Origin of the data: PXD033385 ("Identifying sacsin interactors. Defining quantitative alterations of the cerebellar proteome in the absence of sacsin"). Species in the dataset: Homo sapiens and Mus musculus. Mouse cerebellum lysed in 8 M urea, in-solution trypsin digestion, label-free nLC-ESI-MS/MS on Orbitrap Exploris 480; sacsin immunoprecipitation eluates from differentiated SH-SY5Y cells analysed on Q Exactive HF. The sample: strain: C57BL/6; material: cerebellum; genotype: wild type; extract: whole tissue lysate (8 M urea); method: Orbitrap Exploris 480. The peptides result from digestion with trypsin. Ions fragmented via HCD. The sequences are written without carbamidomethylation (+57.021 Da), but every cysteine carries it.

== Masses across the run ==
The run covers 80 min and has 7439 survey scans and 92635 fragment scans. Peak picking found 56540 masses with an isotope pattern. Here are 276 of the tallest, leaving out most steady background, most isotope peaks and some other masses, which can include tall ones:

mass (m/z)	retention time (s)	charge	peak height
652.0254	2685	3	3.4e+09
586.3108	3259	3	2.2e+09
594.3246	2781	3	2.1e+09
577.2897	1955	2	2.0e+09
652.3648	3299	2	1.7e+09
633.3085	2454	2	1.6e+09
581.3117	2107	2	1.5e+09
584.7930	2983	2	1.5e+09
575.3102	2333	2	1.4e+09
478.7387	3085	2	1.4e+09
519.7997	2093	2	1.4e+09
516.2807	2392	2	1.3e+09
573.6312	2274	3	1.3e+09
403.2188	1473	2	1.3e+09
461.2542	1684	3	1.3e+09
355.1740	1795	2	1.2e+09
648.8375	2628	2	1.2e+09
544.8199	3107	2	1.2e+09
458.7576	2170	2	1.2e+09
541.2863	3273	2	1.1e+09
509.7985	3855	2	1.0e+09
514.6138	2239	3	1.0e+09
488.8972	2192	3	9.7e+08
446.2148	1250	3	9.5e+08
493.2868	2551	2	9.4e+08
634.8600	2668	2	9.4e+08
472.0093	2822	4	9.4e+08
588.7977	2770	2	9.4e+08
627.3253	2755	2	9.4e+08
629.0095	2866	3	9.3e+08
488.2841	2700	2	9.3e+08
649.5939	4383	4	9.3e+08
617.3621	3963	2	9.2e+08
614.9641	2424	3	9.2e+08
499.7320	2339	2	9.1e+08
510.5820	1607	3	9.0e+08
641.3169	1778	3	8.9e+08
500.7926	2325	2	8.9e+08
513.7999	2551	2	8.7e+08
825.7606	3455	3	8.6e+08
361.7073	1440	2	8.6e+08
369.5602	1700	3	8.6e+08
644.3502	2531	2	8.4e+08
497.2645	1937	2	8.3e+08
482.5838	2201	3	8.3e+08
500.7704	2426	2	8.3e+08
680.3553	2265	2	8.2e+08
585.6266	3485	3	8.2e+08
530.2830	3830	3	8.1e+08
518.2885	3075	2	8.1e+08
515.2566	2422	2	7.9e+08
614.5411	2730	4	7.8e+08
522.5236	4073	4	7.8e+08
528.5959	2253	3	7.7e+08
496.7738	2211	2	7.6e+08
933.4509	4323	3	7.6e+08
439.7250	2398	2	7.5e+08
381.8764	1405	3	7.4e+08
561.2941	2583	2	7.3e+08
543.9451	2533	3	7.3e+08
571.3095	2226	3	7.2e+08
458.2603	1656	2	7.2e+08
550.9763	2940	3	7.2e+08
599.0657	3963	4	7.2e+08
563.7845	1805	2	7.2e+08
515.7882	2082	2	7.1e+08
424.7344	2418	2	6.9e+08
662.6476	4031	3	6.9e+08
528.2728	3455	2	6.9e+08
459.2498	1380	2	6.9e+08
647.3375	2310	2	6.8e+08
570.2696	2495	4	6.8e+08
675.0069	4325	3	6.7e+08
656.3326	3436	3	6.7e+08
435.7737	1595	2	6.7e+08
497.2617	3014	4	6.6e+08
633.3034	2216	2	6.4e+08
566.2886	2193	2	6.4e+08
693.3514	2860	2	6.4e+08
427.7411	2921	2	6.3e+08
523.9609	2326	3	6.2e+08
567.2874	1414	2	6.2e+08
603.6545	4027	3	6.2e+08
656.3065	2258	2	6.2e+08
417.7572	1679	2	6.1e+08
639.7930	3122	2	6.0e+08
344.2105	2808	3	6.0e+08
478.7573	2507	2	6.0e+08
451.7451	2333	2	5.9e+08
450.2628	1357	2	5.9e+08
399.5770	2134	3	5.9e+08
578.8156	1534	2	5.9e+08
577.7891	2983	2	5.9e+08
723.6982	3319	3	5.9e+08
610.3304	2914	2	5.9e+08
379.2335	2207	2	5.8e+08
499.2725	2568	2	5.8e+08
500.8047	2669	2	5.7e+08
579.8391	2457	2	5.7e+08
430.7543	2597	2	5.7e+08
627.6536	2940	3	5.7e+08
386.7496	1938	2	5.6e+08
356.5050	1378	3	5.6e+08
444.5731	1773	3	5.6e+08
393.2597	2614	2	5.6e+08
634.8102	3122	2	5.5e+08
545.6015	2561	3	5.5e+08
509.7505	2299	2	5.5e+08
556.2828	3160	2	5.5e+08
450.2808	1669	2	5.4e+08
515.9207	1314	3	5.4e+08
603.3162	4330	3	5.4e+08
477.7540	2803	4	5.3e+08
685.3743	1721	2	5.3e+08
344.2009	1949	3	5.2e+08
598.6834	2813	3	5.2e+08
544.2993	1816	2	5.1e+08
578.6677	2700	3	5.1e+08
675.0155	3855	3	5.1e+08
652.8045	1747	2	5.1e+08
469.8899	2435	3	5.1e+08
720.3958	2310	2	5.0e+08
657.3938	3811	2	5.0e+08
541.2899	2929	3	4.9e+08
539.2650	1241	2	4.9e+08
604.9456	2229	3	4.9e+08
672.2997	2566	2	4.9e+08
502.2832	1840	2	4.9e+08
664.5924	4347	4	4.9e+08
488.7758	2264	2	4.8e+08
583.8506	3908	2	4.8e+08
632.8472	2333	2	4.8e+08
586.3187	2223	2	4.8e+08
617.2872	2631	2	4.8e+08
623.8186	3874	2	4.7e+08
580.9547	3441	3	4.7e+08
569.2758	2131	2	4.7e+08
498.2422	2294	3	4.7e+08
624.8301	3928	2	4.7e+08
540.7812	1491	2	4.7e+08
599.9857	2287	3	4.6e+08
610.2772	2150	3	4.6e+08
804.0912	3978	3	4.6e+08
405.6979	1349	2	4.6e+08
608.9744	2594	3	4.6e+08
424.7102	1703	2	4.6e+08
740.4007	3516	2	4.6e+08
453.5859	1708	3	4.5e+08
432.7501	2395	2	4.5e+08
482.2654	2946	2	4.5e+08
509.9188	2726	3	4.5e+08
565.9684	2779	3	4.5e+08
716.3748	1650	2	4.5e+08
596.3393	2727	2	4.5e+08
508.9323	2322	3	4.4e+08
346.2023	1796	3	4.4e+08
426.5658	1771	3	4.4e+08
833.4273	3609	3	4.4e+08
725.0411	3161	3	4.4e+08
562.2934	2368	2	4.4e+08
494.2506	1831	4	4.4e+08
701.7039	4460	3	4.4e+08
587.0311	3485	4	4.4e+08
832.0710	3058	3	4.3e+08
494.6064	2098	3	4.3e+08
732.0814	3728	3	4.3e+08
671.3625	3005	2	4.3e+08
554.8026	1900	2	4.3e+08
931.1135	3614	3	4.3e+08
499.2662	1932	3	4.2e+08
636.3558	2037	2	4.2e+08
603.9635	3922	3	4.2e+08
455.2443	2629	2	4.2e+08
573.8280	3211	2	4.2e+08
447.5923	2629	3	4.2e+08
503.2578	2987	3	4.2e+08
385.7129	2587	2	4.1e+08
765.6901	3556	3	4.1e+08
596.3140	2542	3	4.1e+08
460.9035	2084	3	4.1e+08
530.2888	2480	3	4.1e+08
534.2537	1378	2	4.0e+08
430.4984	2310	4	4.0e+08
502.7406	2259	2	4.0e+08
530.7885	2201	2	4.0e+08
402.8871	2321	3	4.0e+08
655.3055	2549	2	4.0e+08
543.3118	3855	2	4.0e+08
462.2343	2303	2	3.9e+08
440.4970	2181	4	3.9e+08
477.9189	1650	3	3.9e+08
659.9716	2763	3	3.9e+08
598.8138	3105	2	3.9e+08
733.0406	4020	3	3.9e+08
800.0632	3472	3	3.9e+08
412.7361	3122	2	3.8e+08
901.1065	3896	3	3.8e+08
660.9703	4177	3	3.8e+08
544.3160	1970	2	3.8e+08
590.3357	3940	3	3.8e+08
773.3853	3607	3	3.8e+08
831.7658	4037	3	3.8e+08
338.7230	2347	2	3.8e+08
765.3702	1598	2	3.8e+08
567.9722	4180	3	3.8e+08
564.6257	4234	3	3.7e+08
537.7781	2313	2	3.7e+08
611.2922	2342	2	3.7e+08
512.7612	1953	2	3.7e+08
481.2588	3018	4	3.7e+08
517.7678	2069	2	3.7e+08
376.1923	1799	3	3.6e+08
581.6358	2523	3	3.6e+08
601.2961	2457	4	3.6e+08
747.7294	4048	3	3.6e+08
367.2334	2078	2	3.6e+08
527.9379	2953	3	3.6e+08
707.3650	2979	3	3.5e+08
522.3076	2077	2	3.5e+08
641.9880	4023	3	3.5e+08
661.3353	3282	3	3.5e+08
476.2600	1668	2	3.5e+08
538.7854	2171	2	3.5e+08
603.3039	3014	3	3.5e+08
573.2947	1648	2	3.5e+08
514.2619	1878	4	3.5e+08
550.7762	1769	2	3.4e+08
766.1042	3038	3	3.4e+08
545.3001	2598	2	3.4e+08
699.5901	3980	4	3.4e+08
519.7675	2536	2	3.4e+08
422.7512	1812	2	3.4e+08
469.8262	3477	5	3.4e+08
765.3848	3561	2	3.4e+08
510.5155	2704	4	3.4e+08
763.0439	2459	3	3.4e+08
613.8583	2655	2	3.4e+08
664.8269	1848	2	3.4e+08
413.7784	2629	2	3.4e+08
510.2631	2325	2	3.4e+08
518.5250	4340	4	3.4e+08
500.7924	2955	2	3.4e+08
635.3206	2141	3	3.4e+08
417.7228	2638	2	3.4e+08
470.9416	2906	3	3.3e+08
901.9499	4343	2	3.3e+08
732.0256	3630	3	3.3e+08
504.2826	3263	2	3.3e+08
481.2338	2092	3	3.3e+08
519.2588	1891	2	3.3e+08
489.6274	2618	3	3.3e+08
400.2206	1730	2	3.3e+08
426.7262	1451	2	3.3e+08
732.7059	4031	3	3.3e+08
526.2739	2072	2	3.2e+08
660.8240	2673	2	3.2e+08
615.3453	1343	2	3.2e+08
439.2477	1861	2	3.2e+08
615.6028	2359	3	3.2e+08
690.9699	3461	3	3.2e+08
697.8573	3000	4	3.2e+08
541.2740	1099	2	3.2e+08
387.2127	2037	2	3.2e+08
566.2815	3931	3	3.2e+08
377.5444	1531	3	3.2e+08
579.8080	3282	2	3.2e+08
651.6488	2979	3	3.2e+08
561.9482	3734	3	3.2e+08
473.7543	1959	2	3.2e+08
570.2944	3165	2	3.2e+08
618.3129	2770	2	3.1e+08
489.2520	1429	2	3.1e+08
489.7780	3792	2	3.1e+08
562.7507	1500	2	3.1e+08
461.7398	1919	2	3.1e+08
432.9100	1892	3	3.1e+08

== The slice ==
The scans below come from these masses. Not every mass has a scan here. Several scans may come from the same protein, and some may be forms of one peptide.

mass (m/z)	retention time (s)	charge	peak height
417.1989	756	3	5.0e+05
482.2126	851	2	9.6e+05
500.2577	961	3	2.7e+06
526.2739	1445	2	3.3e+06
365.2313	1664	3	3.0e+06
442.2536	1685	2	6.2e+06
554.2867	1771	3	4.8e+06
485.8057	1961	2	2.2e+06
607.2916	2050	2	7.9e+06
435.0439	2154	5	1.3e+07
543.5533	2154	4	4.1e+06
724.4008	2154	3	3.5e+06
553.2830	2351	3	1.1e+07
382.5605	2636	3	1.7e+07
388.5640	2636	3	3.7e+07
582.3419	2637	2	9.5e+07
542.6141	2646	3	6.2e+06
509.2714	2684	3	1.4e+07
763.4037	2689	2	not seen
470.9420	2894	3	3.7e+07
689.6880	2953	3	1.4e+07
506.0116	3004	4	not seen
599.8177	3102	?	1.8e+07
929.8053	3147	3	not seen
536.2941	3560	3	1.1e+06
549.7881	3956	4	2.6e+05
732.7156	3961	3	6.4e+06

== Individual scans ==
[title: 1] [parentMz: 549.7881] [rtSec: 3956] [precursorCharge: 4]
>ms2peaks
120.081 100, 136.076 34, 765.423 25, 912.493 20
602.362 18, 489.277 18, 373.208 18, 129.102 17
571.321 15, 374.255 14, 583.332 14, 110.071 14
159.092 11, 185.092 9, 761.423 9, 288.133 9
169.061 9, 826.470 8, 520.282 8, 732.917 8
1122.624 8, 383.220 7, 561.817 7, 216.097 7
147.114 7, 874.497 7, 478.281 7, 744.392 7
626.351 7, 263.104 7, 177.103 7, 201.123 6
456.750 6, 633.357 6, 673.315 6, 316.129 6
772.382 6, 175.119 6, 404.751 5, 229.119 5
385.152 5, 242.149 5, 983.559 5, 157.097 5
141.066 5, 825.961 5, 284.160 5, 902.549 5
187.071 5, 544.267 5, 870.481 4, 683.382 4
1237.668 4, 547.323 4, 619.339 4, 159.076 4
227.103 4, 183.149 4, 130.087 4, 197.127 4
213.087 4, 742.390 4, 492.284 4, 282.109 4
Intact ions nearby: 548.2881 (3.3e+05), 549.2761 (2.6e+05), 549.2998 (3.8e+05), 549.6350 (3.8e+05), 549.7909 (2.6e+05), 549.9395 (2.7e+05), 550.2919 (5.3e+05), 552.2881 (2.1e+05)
Sequences that fit:
1) EGFDPSVVKDPLFYLDARK (near certain)
Source protein: Long-chain fatty acid transport protein 4 (Slc27a4, Q91VE0)
Peak assignments:
* 120.081 = imm(F)
* 129.102 = y1-H2O
* 130.087 = y1-NH3
* 136.076 = imm(Y)
* 147.114 = y1
* 157.097 = internal-PS-CO
* 159.076 = a2
* 169.061 = b2-H2O
* 185.092 = internal-PS
* 187.071 = b2
* 201.123 = internal-LD-CO
* 213.087 = internal-DP
* 229.119 = internal-LD
* 263.104 = internal-FD
* 284.160 = internal-PSV
* 316.129 = b3-H2O
* 374.255 = y3
* 383.220 = y6^2
* 456.750 = y7^2
* 489.277 = y4
* 561.817 = y9^2
* 583.332 = y15^3
* 602.362 = y5
* 619.339 = y10^2
* 626.351 = internal-PSVVKD
* 683.382 = y11^2
* 732.917 = y12^2
* 765.423 = y6
* 825.961 = y14^2
* 826.470 = y14^2+i
* 874.497 = y15^2
* 912.493 = y7
* 1122.624 = y9
* 1237.668 = y10
Likely also present: SQASGIEVIQLFPEK/3 at m/z 549.30, with b2 216.097, y3 373.208, y5 633.357, b7 673.315, y6 761.423, b8 772.382

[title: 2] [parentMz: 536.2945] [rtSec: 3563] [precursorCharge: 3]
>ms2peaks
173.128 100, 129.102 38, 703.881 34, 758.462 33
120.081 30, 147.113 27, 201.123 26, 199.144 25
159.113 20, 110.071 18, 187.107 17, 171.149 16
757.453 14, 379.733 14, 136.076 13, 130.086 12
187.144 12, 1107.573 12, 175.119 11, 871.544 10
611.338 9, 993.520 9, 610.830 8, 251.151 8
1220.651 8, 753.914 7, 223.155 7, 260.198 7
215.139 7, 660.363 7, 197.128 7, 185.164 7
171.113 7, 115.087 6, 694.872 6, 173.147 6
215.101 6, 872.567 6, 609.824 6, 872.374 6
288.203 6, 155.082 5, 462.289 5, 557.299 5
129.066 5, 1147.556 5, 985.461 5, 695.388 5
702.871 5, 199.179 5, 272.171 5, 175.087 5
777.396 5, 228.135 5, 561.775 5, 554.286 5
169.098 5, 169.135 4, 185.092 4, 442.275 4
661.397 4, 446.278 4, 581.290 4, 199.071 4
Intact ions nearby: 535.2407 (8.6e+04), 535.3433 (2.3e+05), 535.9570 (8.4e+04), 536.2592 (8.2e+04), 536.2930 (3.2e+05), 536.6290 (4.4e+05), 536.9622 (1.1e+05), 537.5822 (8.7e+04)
Sequences that fit:
1) TVSVLNGGFRNW[Oxidation]LK (toss-up)
Source protein: Thiosulfate sulfurtransferase (Tst, P52196), if the peptide is right
Peak assignments:
* 120.081 = imm(F)
* 129.102 = y1-H2O
* 130.086 = y1-NH3
* 147.113 = y1
* 173.128 = a2
* 201.123 = b2
* 260.198 = y2
* 554.286 = y9^2
* 610.830 = y10^2
* 660.363 = y11^2
* 694.872 = y12-H2O^2
* 703.881 = y12^2
* 993.520 = y8
* 1107.573 = y9
* 1220.651 = y10

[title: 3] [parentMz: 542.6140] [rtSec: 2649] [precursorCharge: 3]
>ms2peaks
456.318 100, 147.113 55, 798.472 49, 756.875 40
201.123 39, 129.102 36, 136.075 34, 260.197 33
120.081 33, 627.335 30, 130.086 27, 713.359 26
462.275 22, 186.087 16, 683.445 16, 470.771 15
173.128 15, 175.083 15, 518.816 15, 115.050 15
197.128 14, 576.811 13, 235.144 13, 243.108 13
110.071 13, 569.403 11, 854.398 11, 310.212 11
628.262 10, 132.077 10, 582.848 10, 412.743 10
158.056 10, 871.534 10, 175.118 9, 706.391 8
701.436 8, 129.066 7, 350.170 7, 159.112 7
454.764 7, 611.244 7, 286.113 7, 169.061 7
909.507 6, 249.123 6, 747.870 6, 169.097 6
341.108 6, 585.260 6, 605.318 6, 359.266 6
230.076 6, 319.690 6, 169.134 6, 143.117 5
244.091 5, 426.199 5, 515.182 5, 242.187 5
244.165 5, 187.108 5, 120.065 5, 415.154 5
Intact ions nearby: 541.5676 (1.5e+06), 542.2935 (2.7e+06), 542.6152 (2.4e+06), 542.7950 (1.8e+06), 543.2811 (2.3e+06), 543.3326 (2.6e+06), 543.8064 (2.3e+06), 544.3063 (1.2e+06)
Sequences that fit:
1) LSGDTPDVFISYRR (very likely)
Source protein: NAD(+) hydrolase SARM1 (Sarm1, Q6PDS3)
Peak assignments:
* 120.081 = imm(F)
* 136.075 = imm(Y)
* 173.128 = a2
* 175.118 = y1
* 201.123 = b2
* 470.771 = y7^2
* 576.811 = y9^2
* 627.335 = y10^2
* 713.359 = y12^2
* 747.870 = y13-H2O^2
* 756.875 = y13^2

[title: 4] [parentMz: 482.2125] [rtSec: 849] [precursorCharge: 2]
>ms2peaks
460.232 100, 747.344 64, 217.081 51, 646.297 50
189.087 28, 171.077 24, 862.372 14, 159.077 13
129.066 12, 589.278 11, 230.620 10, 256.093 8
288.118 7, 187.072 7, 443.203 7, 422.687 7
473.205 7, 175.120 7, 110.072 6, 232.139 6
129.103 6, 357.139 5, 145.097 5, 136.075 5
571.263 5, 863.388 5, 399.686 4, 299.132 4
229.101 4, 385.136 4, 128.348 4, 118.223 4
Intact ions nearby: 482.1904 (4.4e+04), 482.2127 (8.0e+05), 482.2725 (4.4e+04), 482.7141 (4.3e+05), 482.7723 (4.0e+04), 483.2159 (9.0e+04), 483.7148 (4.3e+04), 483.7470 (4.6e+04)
Sequences that fit:
1) TDTGEPMGR (near certain)
Source protein: Heat shock protein HSP 90-alpha (Hsp90aa1, P07901)
Peak assignments:
* 159.077 = internal-TG
* 175.120 = y1
* 187.072 = internal-GE
* 189.087 = a2
* 217.081 = b2
* 229.101 = internal-PM
* 230.620 = y4^2
* 232.139 = y2
* 288.118 = internal-TGE
* 357.139 = b4-H2O
* 422.687 = y8-H2O^2
* 443.203 = y4-NH3
* 460.232 = y4
* 473.205 = parent-H2O^2
* 571.263 = y5-H2O
* 589.278 = y5
* 646.297 = y6
* 747.344 = y7
* 862.372 = y8

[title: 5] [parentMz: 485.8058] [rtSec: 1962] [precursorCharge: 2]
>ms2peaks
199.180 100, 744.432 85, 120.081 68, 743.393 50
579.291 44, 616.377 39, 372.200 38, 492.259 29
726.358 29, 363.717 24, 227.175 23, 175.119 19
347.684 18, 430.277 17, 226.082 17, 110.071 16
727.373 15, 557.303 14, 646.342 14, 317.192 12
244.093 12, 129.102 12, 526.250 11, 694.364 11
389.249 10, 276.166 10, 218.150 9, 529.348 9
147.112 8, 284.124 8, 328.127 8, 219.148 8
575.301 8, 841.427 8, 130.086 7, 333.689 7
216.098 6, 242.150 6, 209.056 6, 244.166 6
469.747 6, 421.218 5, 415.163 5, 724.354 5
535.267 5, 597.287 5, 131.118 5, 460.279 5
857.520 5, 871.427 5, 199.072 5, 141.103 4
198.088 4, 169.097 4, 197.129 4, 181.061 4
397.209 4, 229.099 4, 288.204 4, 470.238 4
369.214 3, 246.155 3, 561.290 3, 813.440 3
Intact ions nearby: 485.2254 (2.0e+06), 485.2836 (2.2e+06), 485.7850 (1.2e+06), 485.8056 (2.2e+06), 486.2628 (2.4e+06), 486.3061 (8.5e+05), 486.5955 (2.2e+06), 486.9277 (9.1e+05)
Sequences that fit:
1) LIQSVIAAR (near certain)
Source protein: NAD(+) hydrolase SARM1 (Sarm1, Q6PDS3)
Peak assignments:
* 175.119 = y1
* 199.180 = a2
* 227.175 = b2
* 246.155 = y2
* 317.192 = y3
* 363.717 = y7-H2O^2
* 430.277 = y4
* 529.348 = y5
* 616.377 = y6
* 744.432 = y7
* 857.520 = y8

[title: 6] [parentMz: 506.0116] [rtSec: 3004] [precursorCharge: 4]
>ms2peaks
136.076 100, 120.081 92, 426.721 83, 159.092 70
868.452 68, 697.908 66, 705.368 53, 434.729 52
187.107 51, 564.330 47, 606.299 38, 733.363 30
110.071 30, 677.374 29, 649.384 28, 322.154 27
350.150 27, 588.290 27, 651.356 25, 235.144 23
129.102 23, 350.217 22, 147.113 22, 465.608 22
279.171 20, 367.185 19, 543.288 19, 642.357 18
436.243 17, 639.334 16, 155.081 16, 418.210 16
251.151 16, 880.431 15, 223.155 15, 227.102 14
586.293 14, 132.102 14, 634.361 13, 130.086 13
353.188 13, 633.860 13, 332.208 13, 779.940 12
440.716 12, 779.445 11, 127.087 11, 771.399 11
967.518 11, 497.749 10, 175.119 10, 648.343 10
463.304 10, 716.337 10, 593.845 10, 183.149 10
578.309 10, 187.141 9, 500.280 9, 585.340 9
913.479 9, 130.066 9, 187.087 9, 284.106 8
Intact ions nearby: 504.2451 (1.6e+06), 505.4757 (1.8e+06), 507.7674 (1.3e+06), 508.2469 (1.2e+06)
Sequences that fit:
1) NRTFSVWYVPEVTGTHK (near certain)
Source protein: Filamin-A (Flna, Q8BTM8)
Peak assignments:
* 110.071 = imm(H)
* 120.081 = imm(F)
* 129.102 = y1-H2O
* 130.086 = y1-NH3
* 136.076 = imm(Y)
* 147.113 = y1
* 159.092 = imm(W)
* 187.107 = internal-SV
* 227.102 = internal-PE
* 322.154 = internal-WY-CO
* 350.150 = internal-WY
* 353.188 = b6^2
* 434.729 = y8^2
* 543.288 = y5
* 588.290 = b5-H2O
* 606.299 = b5
* 642.357 = y6
* 677.374 = a6
* 705.368 = b6
* 771.399 = y7
* 868.452 = y8
* 967.518 = y9

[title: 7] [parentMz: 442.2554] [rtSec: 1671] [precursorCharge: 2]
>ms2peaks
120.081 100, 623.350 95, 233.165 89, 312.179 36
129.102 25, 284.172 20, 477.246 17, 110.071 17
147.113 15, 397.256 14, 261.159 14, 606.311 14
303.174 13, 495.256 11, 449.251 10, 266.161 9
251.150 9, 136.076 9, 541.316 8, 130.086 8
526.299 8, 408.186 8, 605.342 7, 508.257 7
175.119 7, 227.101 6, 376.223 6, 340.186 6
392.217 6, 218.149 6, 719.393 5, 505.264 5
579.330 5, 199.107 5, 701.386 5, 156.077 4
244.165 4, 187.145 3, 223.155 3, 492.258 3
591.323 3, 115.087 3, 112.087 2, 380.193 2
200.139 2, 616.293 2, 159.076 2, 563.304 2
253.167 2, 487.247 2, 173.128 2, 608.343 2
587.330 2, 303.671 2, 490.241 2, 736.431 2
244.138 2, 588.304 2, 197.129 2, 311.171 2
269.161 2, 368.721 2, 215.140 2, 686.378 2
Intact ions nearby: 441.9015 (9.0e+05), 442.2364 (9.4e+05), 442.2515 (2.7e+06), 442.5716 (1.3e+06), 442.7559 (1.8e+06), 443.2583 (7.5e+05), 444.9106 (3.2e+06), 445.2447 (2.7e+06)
Sequences that fit:
1) FLPELHK (near certain)
Source protein: Long-chain fatty acid transport protein 4 (Slc27a4, Q91VE0)
Peak assignments:
* 110.071 = imm(H)
* 120.081 = imm(F)
* 129.102 = y1-H2O
* 130.086 = y1-NH3
* 147.113 = y1
* 199.107 = internal-PE-CO
* 223.155 = internal-LH-CO
* 227.101 = internal-PE
* 233.165 = a2
* 251.150 = internal-LH
* 261.159 = b2
* 266.161 = y2-H2O
* 284.172 = y2
* 303.174 = y5-H2O^2
* 312.179 = y5^2
* 340.186 = internal-LPE
* 368.721 = y6^2
* 380.193 = internal-ELH
* 397.256 = y3
* 477.246 = internal-PELH
* 526.299 = y4
* 605.342 = y5-H2O
* 623.350 = y5
* 719.393 = b6-H2O
* 736.431 = y6

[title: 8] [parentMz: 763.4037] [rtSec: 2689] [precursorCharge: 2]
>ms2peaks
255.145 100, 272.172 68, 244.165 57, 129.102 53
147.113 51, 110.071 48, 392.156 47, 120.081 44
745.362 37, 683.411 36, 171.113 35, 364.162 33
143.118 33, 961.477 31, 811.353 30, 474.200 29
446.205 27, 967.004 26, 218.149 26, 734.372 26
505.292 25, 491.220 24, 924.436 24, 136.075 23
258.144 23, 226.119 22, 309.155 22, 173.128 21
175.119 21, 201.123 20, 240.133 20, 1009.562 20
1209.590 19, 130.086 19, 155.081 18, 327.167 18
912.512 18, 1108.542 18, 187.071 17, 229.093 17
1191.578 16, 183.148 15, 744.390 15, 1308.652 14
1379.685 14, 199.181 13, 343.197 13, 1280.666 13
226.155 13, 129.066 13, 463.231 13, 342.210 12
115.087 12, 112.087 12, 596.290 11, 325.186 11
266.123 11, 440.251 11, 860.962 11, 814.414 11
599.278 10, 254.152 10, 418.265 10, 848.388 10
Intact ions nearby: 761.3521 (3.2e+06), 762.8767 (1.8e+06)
Sequences that fit:
1) YNREGDLLFTVAK (near certain)
Source protein: Eukaryotic translation initiation factor 3 subunit I (Eif3i, Q9QZD9)
Peak assignments:
* 112.087 = imm(R-NH3)
* 120.081 = imm(F)
* 129.102 = y1-H2O
* 130.086 = y1-NH3
* 136.075 = imm(Y)
* 147.113 = y1
* 201.123 = y2-NH3
* 218.149 = y2
* 418.265 = y4
* 596.290 = b10-H2O^2
* 848.388 = b7
* 961.477 = b8
* 1108.542 = b9
* 1191.578 = b10-H2O
* 1209.590 = b10
* 1280.666 = a11
* 1308.652 = b11
* 1379.685 = b12

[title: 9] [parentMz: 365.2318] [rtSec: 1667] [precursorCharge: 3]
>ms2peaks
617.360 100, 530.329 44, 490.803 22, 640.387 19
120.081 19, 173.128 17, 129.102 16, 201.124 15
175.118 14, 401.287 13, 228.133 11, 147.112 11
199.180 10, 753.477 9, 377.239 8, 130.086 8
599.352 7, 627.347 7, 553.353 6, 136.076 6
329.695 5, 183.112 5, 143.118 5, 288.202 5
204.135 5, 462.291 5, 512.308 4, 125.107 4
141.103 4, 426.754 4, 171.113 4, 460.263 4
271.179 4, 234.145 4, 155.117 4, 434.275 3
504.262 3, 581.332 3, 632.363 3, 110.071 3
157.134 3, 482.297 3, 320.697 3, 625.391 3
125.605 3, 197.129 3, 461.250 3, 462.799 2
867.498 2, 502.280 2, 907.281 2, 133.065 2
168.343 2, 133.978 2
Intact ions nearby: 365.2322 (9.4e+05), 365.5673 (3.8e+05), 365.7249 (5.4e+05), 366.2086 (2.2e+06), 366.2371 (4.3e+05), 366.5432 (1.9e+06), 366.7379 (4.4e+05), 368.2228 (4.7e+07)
Sequences that fit:
1) LGGLLSHLRK (near certain)
Source protein: E3 ubiquitin-protein ligase RNF123 (RNF123, Q5XPI4, Homo sapiens)
Peak assignments:
* 110.071 = imm(H)
* 129.102 = y1-H2O
* 130.086 = y1-NH3
* 143.118 = a2
* 147.112 = y1
* 171.113 = b2
* 228.133 = b3
* 320.697 = y5^2
* 377.239 = y6^2
* 462.291 = y8^2
* 490.803 = y9^2
* 553.353 = y4
* 640.387 = y5
* 753.477 = y6

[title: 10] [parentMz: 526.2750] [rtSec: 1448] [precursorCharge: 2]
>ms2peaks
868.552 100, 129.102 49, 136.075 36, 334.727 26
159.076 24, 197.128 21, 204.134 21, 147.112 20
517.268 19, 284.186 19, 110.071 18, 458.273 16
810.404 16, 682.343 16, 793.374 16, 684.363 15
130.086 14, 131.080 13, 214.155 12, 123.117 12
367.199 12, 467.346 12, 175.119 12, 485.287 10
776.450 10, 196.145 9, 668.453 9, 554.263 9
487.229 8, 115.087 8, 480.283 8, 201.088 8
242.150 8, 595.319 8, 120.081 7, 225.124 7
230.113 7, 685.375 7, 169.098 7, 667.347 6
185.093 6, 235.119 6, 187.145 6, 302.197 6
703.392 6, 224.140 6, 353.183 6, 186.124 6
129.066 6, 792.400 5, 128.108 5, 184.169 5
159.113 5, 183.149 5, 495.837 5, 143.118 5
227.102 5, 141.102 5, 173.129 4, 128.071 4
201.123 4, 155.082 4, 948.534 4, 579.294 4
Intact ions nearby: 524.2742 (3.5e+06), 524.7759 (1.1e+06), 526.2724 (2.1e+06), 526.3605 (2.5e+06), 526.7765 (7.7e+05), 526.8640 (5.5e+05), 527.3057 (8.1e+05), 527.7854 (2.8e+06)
Sequences that fit:
1) QLQSDLYGK (near certain)
Source protein: Early endosome antigen 1 (Eea1, Q8BL66)
Peak assignments:
* 129.102 = y1-H2O
* 130.086 = y1-NH3
* 136.075 = imm(Y)
* 147.112 = y1
* 186.124 = y2-H2O
* 204.134 = y2
* 214.155 = a2
* 224.140 = b2-H2O
* 225.124 = b2-NH3
* 242.150 = b2
* 353.183 = b3-NH3
* 367.199 = y3
* 480.283 = y4
* 517.268 = parent-H2O^2
* 554.263 = b5-H2O
* 595.319 = y5
* 667.347 = b6-H2O
* 682.343 = y6
* 792.400 = y7-H2O
* 793.374 = y7-NH3
* 810.404 = y7

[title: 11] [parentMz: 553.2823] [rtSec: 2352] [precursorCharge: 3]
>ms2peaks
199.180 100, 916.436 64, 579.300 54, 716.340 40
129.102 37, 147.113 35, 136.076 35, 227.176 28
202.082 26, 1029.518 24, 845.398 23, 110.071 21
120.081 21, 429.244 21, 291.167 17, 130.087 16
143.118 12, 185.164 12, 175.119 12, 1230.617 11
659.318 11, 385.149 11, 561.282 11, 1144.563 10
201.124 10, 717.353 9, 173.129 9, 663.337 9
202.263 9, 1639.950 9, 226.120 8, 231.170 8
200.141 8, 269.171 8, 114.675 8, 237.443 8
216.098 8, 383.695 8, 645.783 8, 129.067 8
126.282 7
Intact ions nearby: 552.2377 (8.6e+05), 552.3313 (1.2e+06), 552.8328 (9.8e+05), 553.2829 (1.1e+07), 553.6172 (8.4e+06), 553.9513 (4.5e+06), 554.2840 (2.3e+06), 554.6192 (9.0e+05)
Sequences that fit:
1) LLNSSNIAEHPGFMK (near certain)
Source protein: CCR4-NOT transcription complex subunit 10 (Cnot10, Q8BH15)
Peak assignments:
* 110.071 = imm(H)
* 120.081 = imm(F)
* 129.102 = y1-H2O
* 130.087 = y1-NH3
* 147.113 = y1
* 199.180 = a2
* 202.082 = internal-NS
* 227.176 = b2
* 579.300 = y5
* 659.318 = y12^2
* 716.340 = y13^2
* 845.398 = y7
* 916.436 = y8
* 1029.518 = y9

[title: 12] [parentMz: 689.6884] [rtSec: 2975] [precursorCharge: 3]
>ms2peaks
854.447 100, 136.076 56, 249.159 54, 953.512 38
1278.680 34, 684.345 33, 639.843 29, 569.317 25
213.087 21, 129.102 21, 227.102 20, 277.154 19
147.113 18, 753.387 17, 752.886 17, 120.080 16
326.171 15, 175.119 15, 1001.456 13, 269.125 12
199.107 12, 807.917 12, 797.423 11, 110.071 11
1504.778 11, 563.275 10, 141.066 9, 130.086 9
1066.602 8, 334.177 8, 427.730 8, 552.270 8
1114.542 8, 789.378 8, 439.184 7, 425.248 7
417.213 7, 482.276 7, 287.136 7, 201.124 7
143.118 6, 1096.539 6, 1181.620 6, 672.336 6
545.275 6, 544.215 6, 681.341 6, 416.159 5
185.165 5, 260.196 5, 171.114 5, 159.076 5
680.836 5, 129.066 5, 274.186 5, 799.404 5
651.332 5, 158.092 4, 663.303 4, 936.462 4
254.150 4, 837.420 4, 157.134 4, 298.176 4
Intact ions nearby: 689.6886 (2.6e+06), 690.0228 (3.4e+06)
Sequences that fit:
1) YLGTQPEPDIVGLDSGHIR (near certain)
Source protein: Thiosulfate sulfurtransferase (Tst, P52196)
Peak assignments:
* 110.071 = imm(H)
* 136.076 = imm(Y)
* 141.066 = internal-GT-H2O
* 143.118 = internal-LG-CO
* 158.092 = y1-NH3
* 159.076 = internal-GT
* 171.114 = internal-LG
* 175.119 = y1
* 199.107 = internal-PE-CO
* 213.087 = internal-PD
* 227.102 = internal-PE
* 249.159 = a2
* 269.125 = internal-GTQ-H2O
* 277.154 = b2
* 287.136 = internal-GTQ
* 326.171 = internal-PDI
* 334.177 = b3
* 417.213 = b4-H2O
* 427.730 = y8^2
* 439.184 = internal-PEPD
* 482.276 = y4
* 545.275 = b5-H2O
* 552.270 = internal-PEPDI
* 563.275 = b5
* 569.317 = y5
* 639.843 = y12^2
* 651.332 = internal-PEPDIV
* 684.345 = y6
* 752.886 = y14^2
* 753.387 = y14^2+i
* 789.378 = b7
* 797.423 = y7
* 807.917 = y15-H2O^2
* 837.420 = y8-NH3
* 854.447 = y8
* 953.512 = y9
* 1001.456 = b9
* 1066.602 = y10
* 1096.539 = b10-H2O
* 1114.542 = b10
* 1181.620 = y11
* 1278.680 = y12
* 1504.778 = y14

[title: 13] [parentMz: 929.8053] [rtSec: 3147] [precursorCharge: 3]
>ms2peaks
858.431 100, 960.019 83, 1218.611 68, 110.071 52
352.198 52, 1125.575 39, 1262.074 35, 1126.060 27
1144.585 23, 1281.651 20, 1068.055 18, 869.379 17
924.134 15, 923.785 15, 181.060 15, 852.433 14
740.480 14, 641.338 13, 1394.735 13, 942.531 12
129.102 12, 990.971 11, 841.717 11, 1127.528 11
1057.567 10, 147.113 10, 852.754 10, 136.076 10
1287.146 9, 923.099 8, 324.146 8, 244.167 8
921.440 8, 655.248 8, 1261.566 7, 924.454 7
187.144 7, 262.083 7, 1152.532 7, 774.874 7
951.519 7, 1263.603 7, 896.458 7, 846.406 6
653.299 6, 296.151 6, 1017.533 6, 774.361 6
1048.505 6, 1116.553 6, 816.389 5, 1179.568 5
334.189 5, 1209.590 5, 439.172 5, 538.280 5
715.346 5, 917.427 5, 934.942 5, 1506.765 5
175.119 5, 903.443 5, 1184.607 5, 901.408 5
Sequences that fit:
1) TLHWDTDPSVLQLHSDSDLGRGPIK (near certain)
Source protein: Cytoplasmic dynein 1 intermediate chain 2 (DYNC1I2, Q13409, Homo sapiens)
Peak assignments:
* 110.071 = imm(H)
* 129.102 = y1-H2O
* 147.113 = y1
* 187.144 = a2
* 296.151 = internal-HW-CO
* 324.146 = internal-HW
* 334.189 = b3-H2O
* 352.198 = b3
* 439.172 = internal-HWD
* 538.280 = b4
* 641.338 = y12^2
* 653.299 = b5
* 740.480 = y7
* 858.431 = y23^3
* 869.379 = b7
* 923.785 = parent-H2O^3
* 924.134 = parent-NH3^3
* 942.531 = y9
* 951.519 = y18-NH3^2
* 960.019 = y18^2
* 1017.533 = y19^2
* 1057.567 = y10
* 1068.055 = y20^2
* 1116.553 = y21-H2O^2
* 1125.575 = y21^2
* 1144.585 = y11
* 1152.532 = b10
* 1209.590 = y22-H2O^2
* 1218.611 = y22^2
* 1281.651 = y12
* 1287.146 = y23^2
* 1394.735 = y13
* 1506.765 = b13

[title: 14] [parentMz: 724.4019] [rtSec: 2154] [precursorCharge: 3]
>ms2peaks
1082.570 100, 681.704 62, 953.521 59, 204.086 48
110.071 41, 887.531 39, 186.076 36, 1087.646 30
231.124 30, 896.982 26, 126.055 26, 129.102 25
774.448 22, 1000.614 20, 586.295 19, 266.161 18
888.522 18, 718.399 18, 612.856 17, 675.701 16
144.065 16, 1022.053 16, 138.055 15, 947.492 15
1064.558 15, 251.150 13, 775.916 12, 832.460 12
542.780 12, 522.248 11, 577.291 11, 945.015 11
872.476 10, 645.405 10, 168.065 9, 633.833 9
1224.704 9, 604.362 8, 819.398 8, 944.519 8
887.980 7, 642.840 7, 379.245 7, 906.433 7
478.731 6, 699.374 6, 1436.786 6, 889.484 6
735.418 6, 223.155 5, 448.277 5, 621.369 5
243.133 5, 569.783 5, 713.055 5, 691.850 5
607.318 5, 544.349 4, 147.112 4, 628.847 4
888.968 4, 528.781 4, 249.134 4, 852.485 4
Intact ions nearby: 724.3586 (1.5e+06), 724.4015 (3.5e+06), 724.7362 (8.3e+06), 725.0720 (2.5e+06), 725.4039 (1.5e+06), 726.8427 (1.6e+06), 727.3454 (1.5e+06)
Sequences that fit:
1) KHLEINPDHSIIETLRQK (near certain)
Source protein: Heat shock protein HSP 90-alpha (Hsp90aa1, P07901)
Peak assignments:
* 110.071 = imm(H)
* 129.102 = y1-H2O
* 147.112 = y1
* 223.155 = internal-HL-CO
* 243.133 = internal-LE
* 249.134 = b2-NH3
* 251.150 = internal-HL
* 266.161 = b2
* 379.245 = b3
* 542.780 = b9^2
* 577.291 = b10-H2O^2
* 586.295 = b10^2
* 612.856 = y10^2
* 621.369 = b5
* 633.833 = b11-H2O^2
* 642.840 = b11^2
* 645.405 = y5
* 681.704 = y17^3
* 699.374 = b12^2
* 718.399 = parent-H2O^3
* 735.418 = b6
* 774.448 = y6
* 775.916 = y13^2
* 832.460 = b7
* 887.531 = y7
* 887.980 = y15-H2O^2
* 896.982 = y15^2
* 944.519 = y16-H2O^2
* 945.015 = y16-NH3^2
* 947.492 = b8
* 953.521 = y16^2
* 1000.614 = y8
* 1022.053 = y17^2
* 1087.646 = y9
* 1224.704 = y10
* 1436.786 = y12

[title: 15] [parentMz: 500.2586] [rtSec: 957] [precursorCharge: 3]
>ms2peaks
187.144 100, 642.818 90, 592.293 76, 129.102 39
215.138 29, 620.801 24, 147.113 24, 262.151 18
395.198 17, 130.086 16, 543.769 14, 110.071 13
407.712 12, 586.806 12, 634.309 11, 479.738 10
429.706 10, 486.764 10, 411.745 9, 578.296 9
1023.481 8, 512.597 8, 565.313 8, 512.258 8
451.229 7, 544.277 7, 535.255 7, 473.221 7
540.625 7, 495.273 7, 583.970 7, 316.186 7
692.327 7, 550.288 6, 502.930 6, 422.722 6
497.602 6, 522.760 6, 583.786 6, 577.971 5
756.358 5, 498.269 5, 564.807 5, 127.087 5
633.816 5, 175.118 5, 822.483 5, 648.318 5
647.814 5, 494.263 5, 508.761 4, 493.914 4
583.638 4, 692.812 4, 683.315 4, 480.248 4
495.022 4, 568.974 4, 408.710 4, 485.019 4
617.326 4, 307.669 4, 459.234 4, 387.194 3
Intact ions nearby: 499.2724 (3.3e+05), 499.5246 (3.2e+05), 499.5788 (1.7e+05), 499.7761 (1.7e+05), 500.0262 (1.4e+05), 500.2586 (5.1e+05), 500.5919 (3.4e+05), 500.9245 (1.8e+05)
Sequences that fit:
1) TITPQNAPREESR (near certain)
Source protein: Bcl-2-associated transcription factor 1 (Bclaf1, Q8K019)
Peak assignments:
* 175.118 = y1
* 187.144 = a2
* 215.138 = b2
* 262.151 = y2
* 316.186 = b3
* 387.194 = y6^2
* 395.198 = y10^3
* 479.738 = y8^2
* 535.255 = y9-NH3^2
* 543.769 = y9^2
* 592.293 = y10^2
* 633.816 = y11-H2O^2
* 634.309 = y11-NH3^2
* 642.818 = y11^2
* 756.358 = y6-NH3

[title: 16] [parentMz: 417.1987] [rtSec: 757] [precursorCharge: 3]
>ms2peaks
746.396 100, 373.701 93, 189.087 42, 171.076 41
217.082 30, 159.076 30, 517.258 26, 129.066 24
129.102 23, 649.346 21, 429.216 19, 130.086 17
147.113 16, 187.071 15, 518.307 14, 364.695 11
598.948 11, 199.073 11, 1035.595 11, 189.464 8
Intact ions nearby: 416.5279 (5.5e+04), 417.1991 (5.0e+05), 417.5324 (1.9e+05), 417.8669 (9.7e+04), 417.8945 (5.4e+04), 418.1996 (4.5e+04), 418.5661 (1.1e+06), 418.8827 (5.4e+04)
Compared with scan 4, this peptide measures about 286.16 Da heavier. Shared peaks include scan 4's b2. Moved by the same mass, divided by the ion's charge: that scan's y2 to 518.307 (y5 here), y4 to 746.396 (y7 here), y4^2 to 373.701 (y7^2 here).
Sequences that fit:
1) TDTGEPMGRGTK (very likely)
Source protein: Heat shock protein HSP 90-alpha (Hsp90aa1, P07901)
Peak assignments:
* 129.102 = y1-H2O
* 130.086 = y1-NH3
* 147.113 = y1
* 159.076 = internal-TG
* 187.071 = internal-GE
* 189.087 = a2
* 199.073 = b2-H2O
* 217.082 = b2
* 364.695 = y7-H2O^2
* 373.701 = y7^2
* 429.216 = y8-H2O^2
* 517.258 = y10^2
* 518.307 = y5
* 649.346 = y6
* 746.396 = y7

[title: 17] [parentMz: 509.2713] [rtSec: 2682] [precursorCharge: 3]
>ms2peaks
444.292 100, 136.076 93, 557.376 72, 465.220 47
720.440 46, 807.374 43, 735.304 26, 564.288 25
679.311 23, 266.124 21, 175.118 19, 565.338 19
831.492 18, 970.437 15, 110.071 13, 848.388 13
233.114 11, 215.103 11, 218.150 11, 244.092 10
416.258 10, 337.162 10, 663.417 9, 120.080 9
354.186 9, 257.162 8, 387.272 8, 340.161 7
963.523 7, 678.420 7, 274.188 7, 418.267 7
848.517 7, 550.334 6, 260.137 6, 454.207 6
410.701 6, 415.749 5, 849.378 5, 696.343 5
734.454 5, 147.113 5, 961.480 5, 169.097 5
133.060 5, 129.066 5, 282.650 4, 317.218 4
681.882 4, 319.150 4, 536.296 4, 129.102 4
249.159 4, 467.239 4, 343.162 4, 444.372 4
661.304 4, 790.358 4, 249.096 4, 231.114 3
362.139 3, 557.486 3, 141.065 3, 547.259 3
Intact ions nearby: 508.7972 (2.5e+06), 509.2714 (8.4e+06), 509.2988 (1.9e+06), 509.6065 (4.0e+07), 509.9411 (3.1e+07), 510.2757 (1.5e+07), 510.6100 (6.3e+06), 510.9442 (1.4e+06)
The same neutral mass as scan 8, in a different charge state and at about the same time. The peaks in common include scan 8's b7, b8, y1, y2 and y4.
Sequences that fit:
1) YNREGDLLFTVAK (near certain)
Source protein: Eukaryotic translation initiation factor 3 subunit I (Eif3i, Q9QZD9)
Peak assignments:
* 120.080 = imm(F)
* 129.102 = y1-H2O
* 136.076 = imm(Y)
* 147.113 = y1
* 218.150 = y2
* 317.218 = y3
* 418.267 = y4
* 565.338 = y5
* 678.420 = y6
* 681.882 = y12^2
* 735.304 = b6
* 848.388 = b7
* 961.480 = b8
Likely also present: ANPALYVLR/2 at m/z 508.80, with y1 175.118, y3 387.272, y4 550.334, y5 663.417, y6 734.454

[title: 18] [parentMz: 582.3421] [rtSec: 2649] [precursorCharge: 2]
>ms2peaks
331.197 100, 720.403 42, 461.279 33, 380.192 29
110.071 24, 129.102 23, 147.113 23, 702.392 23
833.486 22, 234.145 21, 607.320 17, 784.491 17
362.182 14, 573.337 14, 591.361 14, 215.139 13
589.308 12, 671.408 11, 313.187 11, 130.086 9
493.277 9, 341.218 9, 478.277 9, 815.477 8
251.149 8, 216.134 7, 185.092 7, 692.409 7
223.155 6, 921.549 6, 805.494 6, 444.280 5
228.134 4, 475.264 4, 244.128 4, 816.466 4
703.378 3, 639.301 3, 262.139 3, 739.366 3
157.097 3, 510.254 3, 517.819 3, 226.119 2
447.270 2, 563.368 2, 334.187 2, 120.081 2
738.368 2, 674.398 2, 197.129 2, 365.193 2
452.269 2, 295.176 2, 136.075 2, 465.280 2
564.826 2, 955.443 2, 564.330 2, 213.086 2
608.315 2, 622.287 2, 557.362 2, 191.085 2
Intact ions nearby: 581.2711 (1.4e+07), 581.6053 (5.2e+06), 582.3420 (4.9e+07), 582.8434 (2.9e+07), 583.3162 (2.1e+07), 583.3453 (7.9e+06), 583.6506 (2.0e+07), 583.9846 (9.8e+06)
Sequences that fit:
1) ELHINLIPSK (near certain)
Source protein: Heat shock protein HSP 90-alpha (Hsp90aa1, P07901)
Peak assignments:
* 110.071 = imm(H)
* 129.102 = y1-H2O
* 130.086 = y1-NH3
* 147.113 = y1
* 157.097 = internal-PS-CO
* 185.092 = internal-PS
* 215.139 = a2
* 216.134 = y2-H2O
* 223.155 = internal-LH-CO
* 228.134 = internal-IN
* 234.145 = y2
* 251.149 = internal-LH
* 313.187 = y3-H2O
* 331.197 = y3
* 341.218 = internal-INL
* 362.182 = b3-H2O
* 365.193 = internal-HIN
* 380.192 = b3
* 444.280 = y4
* 452.269 = y8-H2O^2
* 461.279 = y8^2
* 465.280 = a4
* 475.264 = b4-H2O
* 478.277 = internal-LHIN
* 493.277 = b4
* 517.819 = y9^2
* 557.362 = y5
* 573.337 = parent-H2O^2
* 589.308 = b5-H2O
* 607.320 = b5
* 671.408 = y6
* 692.409 = a6
* 702.392 = b6-H2O
* 703.378 = b6-NH3
* 720.403 = b6
* 784.491 = y7
* 805.494 = a7
* 815.477 = b7-H2O
* 816.466 = b7-NH3
* 833.486 = b7
* 921.549 = y8

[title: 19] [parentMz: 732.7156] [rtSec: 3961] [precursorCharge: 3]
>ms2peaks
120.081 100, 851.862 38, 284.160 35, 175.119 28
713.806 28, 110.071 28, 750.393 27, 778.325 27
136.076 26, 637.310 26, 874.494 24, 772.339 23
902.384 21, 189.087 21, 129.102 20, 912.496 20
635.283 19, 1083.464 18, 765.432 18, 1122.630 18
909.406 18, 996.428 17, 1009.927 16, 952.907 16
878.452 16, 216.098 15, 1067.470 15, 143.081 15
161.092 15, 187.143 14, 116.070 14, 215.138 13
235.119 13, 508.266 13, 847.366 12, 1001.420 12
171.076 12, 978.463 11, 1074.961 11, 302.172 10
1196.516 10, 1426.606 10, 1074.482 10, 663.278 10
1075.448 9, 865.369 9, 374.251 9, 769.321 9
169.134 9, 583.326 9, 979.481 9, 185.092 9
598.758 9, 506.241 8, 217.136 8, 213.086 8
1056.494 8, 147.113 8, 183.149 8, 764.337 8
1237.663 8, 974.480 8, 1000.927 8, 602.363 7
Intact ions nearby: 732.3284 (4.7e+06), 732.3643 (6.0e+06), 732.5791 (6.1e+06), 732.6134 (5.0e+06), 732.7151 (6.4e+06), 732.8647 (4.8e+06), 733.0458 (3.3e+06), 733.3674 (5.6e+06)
Same neutral mass as scan 1, in a different charge state and at about the same time. The peaks in common include scan 1's y1, y3, y5, y6, y7, y9, y10 and y15^2.
Sequences that fit:
1) EGFDPSVVKDPLFYLDARK (very likely)
Source protein: Long-chain fatty acid transport protein 4 (Slc27a4, Q91VE0)
Peak assignments:
* 120.081 = imm(F)
* 129.102 = y1-H2O
* 136.076 = imm(Y)
* 147.113 = y1
* 284.160 = internal-PSV
* 374.251 = y3
* 602.363 = y5
* 765.432 = y6
* 874.494 = y15^2
* 912.496 = y7
* 1056.494 = b10-H2O
* 1122.630 = y9
* 1237.663 = y10
Likely also present: HPNGTQETILLNHTFNETQIEWFR/4 at m/z 732.11, with y1 175.119, b2 235.119, y3 508.266, y4 637.310, y5 750.393, b7 764.337, y6 878.452, b9 978.463

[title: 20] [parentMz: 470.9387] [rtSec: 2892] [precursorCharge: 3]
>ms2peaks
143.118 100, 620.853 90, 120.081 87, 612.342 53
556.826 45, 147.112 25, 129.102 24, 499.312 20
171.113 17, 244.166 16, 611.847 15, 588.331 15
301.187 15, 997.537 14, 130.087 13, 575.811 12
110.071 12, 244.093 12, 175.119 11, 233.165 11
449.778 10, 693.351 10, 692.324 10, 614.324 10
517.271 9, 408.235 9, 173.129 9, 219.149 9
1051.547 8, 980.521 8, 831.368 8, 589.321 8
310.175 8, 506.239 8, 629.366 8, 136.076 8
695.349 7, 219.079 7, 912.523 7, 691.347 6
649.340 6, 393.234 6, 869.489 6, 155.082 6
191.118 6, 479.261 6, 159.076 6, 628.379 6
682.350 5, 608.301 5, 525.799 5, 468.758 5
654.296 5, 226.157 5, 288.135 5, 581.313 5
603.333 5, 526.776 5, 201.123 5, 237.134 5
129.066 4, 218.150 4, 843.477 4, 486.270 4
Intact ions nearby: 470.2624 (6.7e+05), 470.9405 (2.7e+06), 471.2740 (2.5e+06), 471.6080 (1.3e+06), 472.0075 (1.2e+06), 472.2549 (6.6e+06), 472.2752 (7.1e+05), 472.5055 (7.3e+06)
Sequences that fit:
1) GLQDVLRTNLGPK (near certain)
Source protein: T-complex protein 1 subunit zeta (Cct6a, P80317) (or a close relative)
Peak assignments:
* 129.102 = y1-H2O
* 130.087 = y1-NH3
* 143.118 = a2
* 147.112 = y1
* 155.082 = internal-GP
* 171.113 = b2
* 226.157 = y2-H2O
* 244.093 = internal-QD
* 244.166 = y2
* 301.187 = y3
* 393.234 = y7^2
* 449.778 = y8^2
* 499.312 = y9^2
* 556.826 = y10^2
* 575.811 = b11-NH3^2
* 611.847 = y11-H2O^2
* 612.342 = y6-NH3
* 620.853 = y11^2
* 629.366 = y6
* 980.521 = b9-NH3
* 997.537 = b9

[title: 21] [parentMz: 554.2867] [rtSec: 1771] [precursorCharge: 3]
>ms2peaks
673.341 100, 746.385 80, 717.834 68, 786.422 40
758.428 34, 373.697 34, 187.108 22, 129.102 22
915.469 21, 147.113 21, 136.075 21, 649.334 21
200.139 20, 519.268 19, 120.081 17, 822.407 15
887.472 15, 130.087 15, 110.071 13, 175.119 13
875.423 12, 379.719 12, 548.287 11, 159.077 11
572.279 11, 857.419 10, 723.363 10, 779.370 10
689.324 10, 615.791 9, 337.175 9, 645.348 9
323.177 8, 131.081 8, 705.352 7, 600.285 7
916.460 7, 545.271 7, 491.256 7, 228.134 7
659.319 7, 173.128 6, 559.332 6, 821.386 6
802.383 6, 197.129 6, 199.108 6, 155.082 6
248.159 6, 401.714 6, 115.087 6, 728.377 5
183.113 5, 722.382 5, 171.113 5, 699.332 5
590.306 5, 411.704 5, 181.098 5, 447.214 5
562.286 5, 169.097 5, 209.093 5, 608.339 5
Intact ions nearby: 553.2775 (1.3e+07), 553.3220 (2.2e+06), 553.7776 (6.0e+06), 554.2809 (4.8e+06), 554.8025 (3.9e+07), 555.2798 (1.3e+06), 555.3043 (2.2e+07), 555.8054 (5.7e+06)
Sequences that fit:
1) ARAYGPGIEPTGNMVK (near certain)
Source protein: Filamin-A (Flna, Q8BTM8)
Peak assignments:
* 129.102 = y1-H2O
* 130.087 = y1-NH3
* 131.081 = internal-TG-CO
* 136.075 = imm(Y)
* 147.113 = y1
* 155.082 = internal-GP
* 159.077 = internal-TG
* 171.113 = internal-GI
* 181.098 = internal-PT-H2O
* 199.108 = internal-PT
* 337.175 = b7^2
* 373.697 = y7^2
* 519.268 = b5
* 548.287 = y5
* 600.285 = internal-PTGNMV
* 645.348 = a7
* 649.334 = y6
* 673.341 = b7
* 699.332 = b14-H2O^2
* 728.377 = y7-H2O
* 746.385 = y7
* 758.428 = a8
* 786.422 = b8
* 857.419 = y8-H2O
* 875.423 = y8
* 887.472 = a9
* 915.469 = b9

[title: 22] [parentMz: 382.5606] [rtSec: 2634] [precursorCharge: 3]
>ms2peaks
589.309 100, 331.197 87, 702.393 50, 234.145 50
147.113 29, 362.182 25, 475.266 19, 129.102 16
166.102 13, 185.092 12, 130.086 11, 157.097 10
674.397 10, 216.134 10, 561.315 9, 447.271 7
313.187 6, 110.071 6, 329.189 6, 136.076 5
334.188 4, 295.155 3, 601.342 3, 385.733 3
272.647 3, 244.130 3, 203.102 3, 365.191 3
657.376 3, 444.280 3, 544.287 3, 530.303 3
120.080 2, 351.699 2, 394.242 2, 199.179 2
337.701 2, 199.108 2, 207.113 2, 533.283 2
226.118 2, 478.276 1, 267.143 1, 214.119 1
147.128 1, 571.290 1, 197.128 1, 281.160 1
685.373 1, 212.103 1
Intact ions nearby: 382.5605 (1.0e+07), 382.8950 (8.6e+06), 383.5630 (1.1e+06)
Relative to scan 18, this peptide measures about 18.01 Da lighter. Shared peaks include scan 18's y1, y2, y3 and y4. Shifted by that mass: that scan's b3 to 362.182, b4 to 475.266, b5 to 589.309, b6 to 702.393.
Sequences that fit:
1) [Glu->pyro-Glu]-ELHINLIPSK (likely)
Source protein: Heat shock protein HSP 90-alpha (Hsp90aa1, P07901), if the peptide is right
Peak assignments:
* 110.071 = imm(H)
* 129.102 = y1-H2O
* 130.086 = y1-NH3
* 147.113 = y1
* 157.097 = y3-H2O^2
* 166.102 = y3^2
* 185.092 = internal-PS
* 197.128 = a2
* 207.113 = b2-H2O
* 216.134 = y2-H2O
* 234.145 = y2
* 295.155 = b5^2
* 313.187 = y3-H2O
* 331.197 = y3
* 334.188 = a3
* 351.699 = b6^2
* 362.182 = b3
* 365.191 = internal-HIN
* 444.280 = y4
* 447.271 = a4
* 475.266 = b4
* 478.276 = internal-LHIN
* 561.315 = a5
* 589.309 = b5
* 674.397 = a6
* 702.393 = b6

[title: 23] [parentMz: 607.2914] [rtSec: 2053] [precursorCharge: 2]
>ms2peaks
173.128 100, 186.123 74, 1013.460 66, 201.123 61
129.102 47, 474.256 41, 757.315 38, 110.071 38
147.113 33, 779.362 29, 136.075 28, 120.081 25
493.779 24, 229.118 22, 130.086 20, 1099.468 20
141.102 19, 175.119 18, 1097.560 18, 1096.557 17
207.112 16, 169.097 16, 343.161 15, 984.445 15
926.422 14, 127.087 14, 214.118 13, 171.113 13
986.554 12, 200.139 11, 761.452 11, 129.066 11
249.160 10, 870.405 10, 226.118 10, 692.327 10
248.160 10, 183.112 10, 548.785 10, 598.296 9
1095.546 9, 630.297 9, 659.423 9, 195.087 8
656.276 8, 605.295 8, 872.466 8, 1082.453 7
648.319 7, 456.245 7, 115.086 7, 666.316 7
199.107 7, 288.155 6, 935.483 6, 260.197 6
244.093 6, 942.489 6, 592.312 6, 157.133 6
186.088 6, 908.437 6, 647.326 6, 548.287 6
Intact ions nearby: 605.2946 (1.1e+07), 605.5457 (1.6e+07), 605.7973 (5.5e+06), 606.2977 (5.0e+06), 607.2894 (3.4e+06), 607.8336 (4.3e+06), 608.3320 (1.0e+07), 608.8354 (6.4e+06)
Sequences that fit:
1) TVSFSSMPTEK (near certain)
Source protein: Inactive phospholipase C-like protein 2 (Plcl2, Q8K394)
Peak assignments:
* 120.081 = imm(F)
* 129.102 = y1-H2O
* 130.086 = y1-NH3
* 147.113 = y1
* 173.128 = a2
* 183.112 = b2-H2O
* 201.123 = b2
* 288.155 = b3
* 456.245 = y4-H2O
* 474.256 = y4
* 605.295 = y5
* 692.327 = y6
* 779.362 = y7
* 926.422 = y8
* 1013.460 = y9

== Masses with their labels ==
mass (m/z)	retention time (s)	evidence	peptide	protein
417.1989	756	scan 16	TDTGEPMGRGTK	Hsp90aa1
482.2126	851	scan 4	TDTGEPMGR	Hsp90aa1
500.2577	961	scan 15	TITPQNAPREESR	Bclaf1
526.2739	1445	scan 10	QLQSDLYGK	Eea1
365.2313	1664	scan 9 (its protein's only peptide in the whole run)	LGGLLSHLRK	RNF123 (rests on one peptide)
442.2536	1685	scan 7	FLPELHK	Slc27a4
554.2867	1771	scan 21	ARAYGPGIEPTGNMVK	Flna
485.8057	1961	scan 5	LIQSVIAAR	Sarm1
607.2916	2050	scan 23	TVSFSSMPTEK	Plcl2
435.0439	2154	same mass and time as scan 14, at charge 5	KHLEINPDHSIIETLRQK	Hsp90aa1
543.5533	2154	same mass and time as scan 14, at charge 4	KHLEINPDHSIIETLRQK	Hsp90aa1
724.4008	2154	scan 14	KHLEINPDHSIIETLRQK	Hsp90aa1
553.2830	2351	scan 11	LLNSSNIAEHPGFMK	Cnot10
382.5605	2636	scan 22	[Glu->pyro-Glu]-ELHINLIPSK (uncertain)	Hsp90aa1, if the peptide is right
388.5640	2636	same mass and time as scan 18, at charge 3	ELHINLIPSK	Hsp90aa1
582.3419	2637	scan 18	ELHINLIPSK	Hsp90aa1
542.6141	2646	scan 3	LSGDTPDVFISYRR	Sarm1
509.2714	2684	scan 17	YNREGDLLFTVAK	Eif3i
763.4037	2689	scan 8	YNREGDLLFTVAK	Eif3i
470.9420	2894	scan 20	GLQDVLRTNLGPK	Cct6a (or a close relative)
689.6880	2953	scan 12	YLGTQPEPDIVGLDSGHIR	Tst
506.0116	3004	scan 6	NRTFSVWYVPEVTGTHK	Flna
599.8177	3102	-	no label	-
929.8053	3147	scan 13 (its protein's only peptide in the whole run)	TLHWDTDPSVLQLHSDSDLGRGPIK	DYNC1I2 (rests on one peptide)
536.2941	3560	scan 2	TVSVLNGGFRNW[Oxidation]LK (uncertain)	Tst, if the peptide is right
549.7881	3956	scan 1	EGFDPSVVKDPLFYLDARK	Slc27a4
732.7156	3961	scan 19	EGFDPSVVKDPLFYLDARK	Slc27a4

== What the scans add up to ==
- Scans 1, 7 and 19: 2 peptides of Long-chain fatty acid transport protein 4 (Slc27a4, Q91VE0). These scans cover residues 584-590 and 604-622 of its 643 residues.
- Scans 3 and 5: 2 peptides of NAD(+) hydrolase SARM1 (Sarm1, Q6PDS3). These scans cover residues 557-570 and 607-615 of its 724 residues.
- Scans 4, 14, 16 and 18: 4 peptides of Heat shock protein HSP 90-alpha (Hsp90aa1, P07901). These scans cover residues 75-84, 174-185 and 633-650 of its 733 residues. Scan 22 may belong here too.
- Scans 6 and 21: 2 peptides of Filamin-A (Flna, Q8BTM8). These scans cover residues 284-299 and 339-355 of its 2647 residues.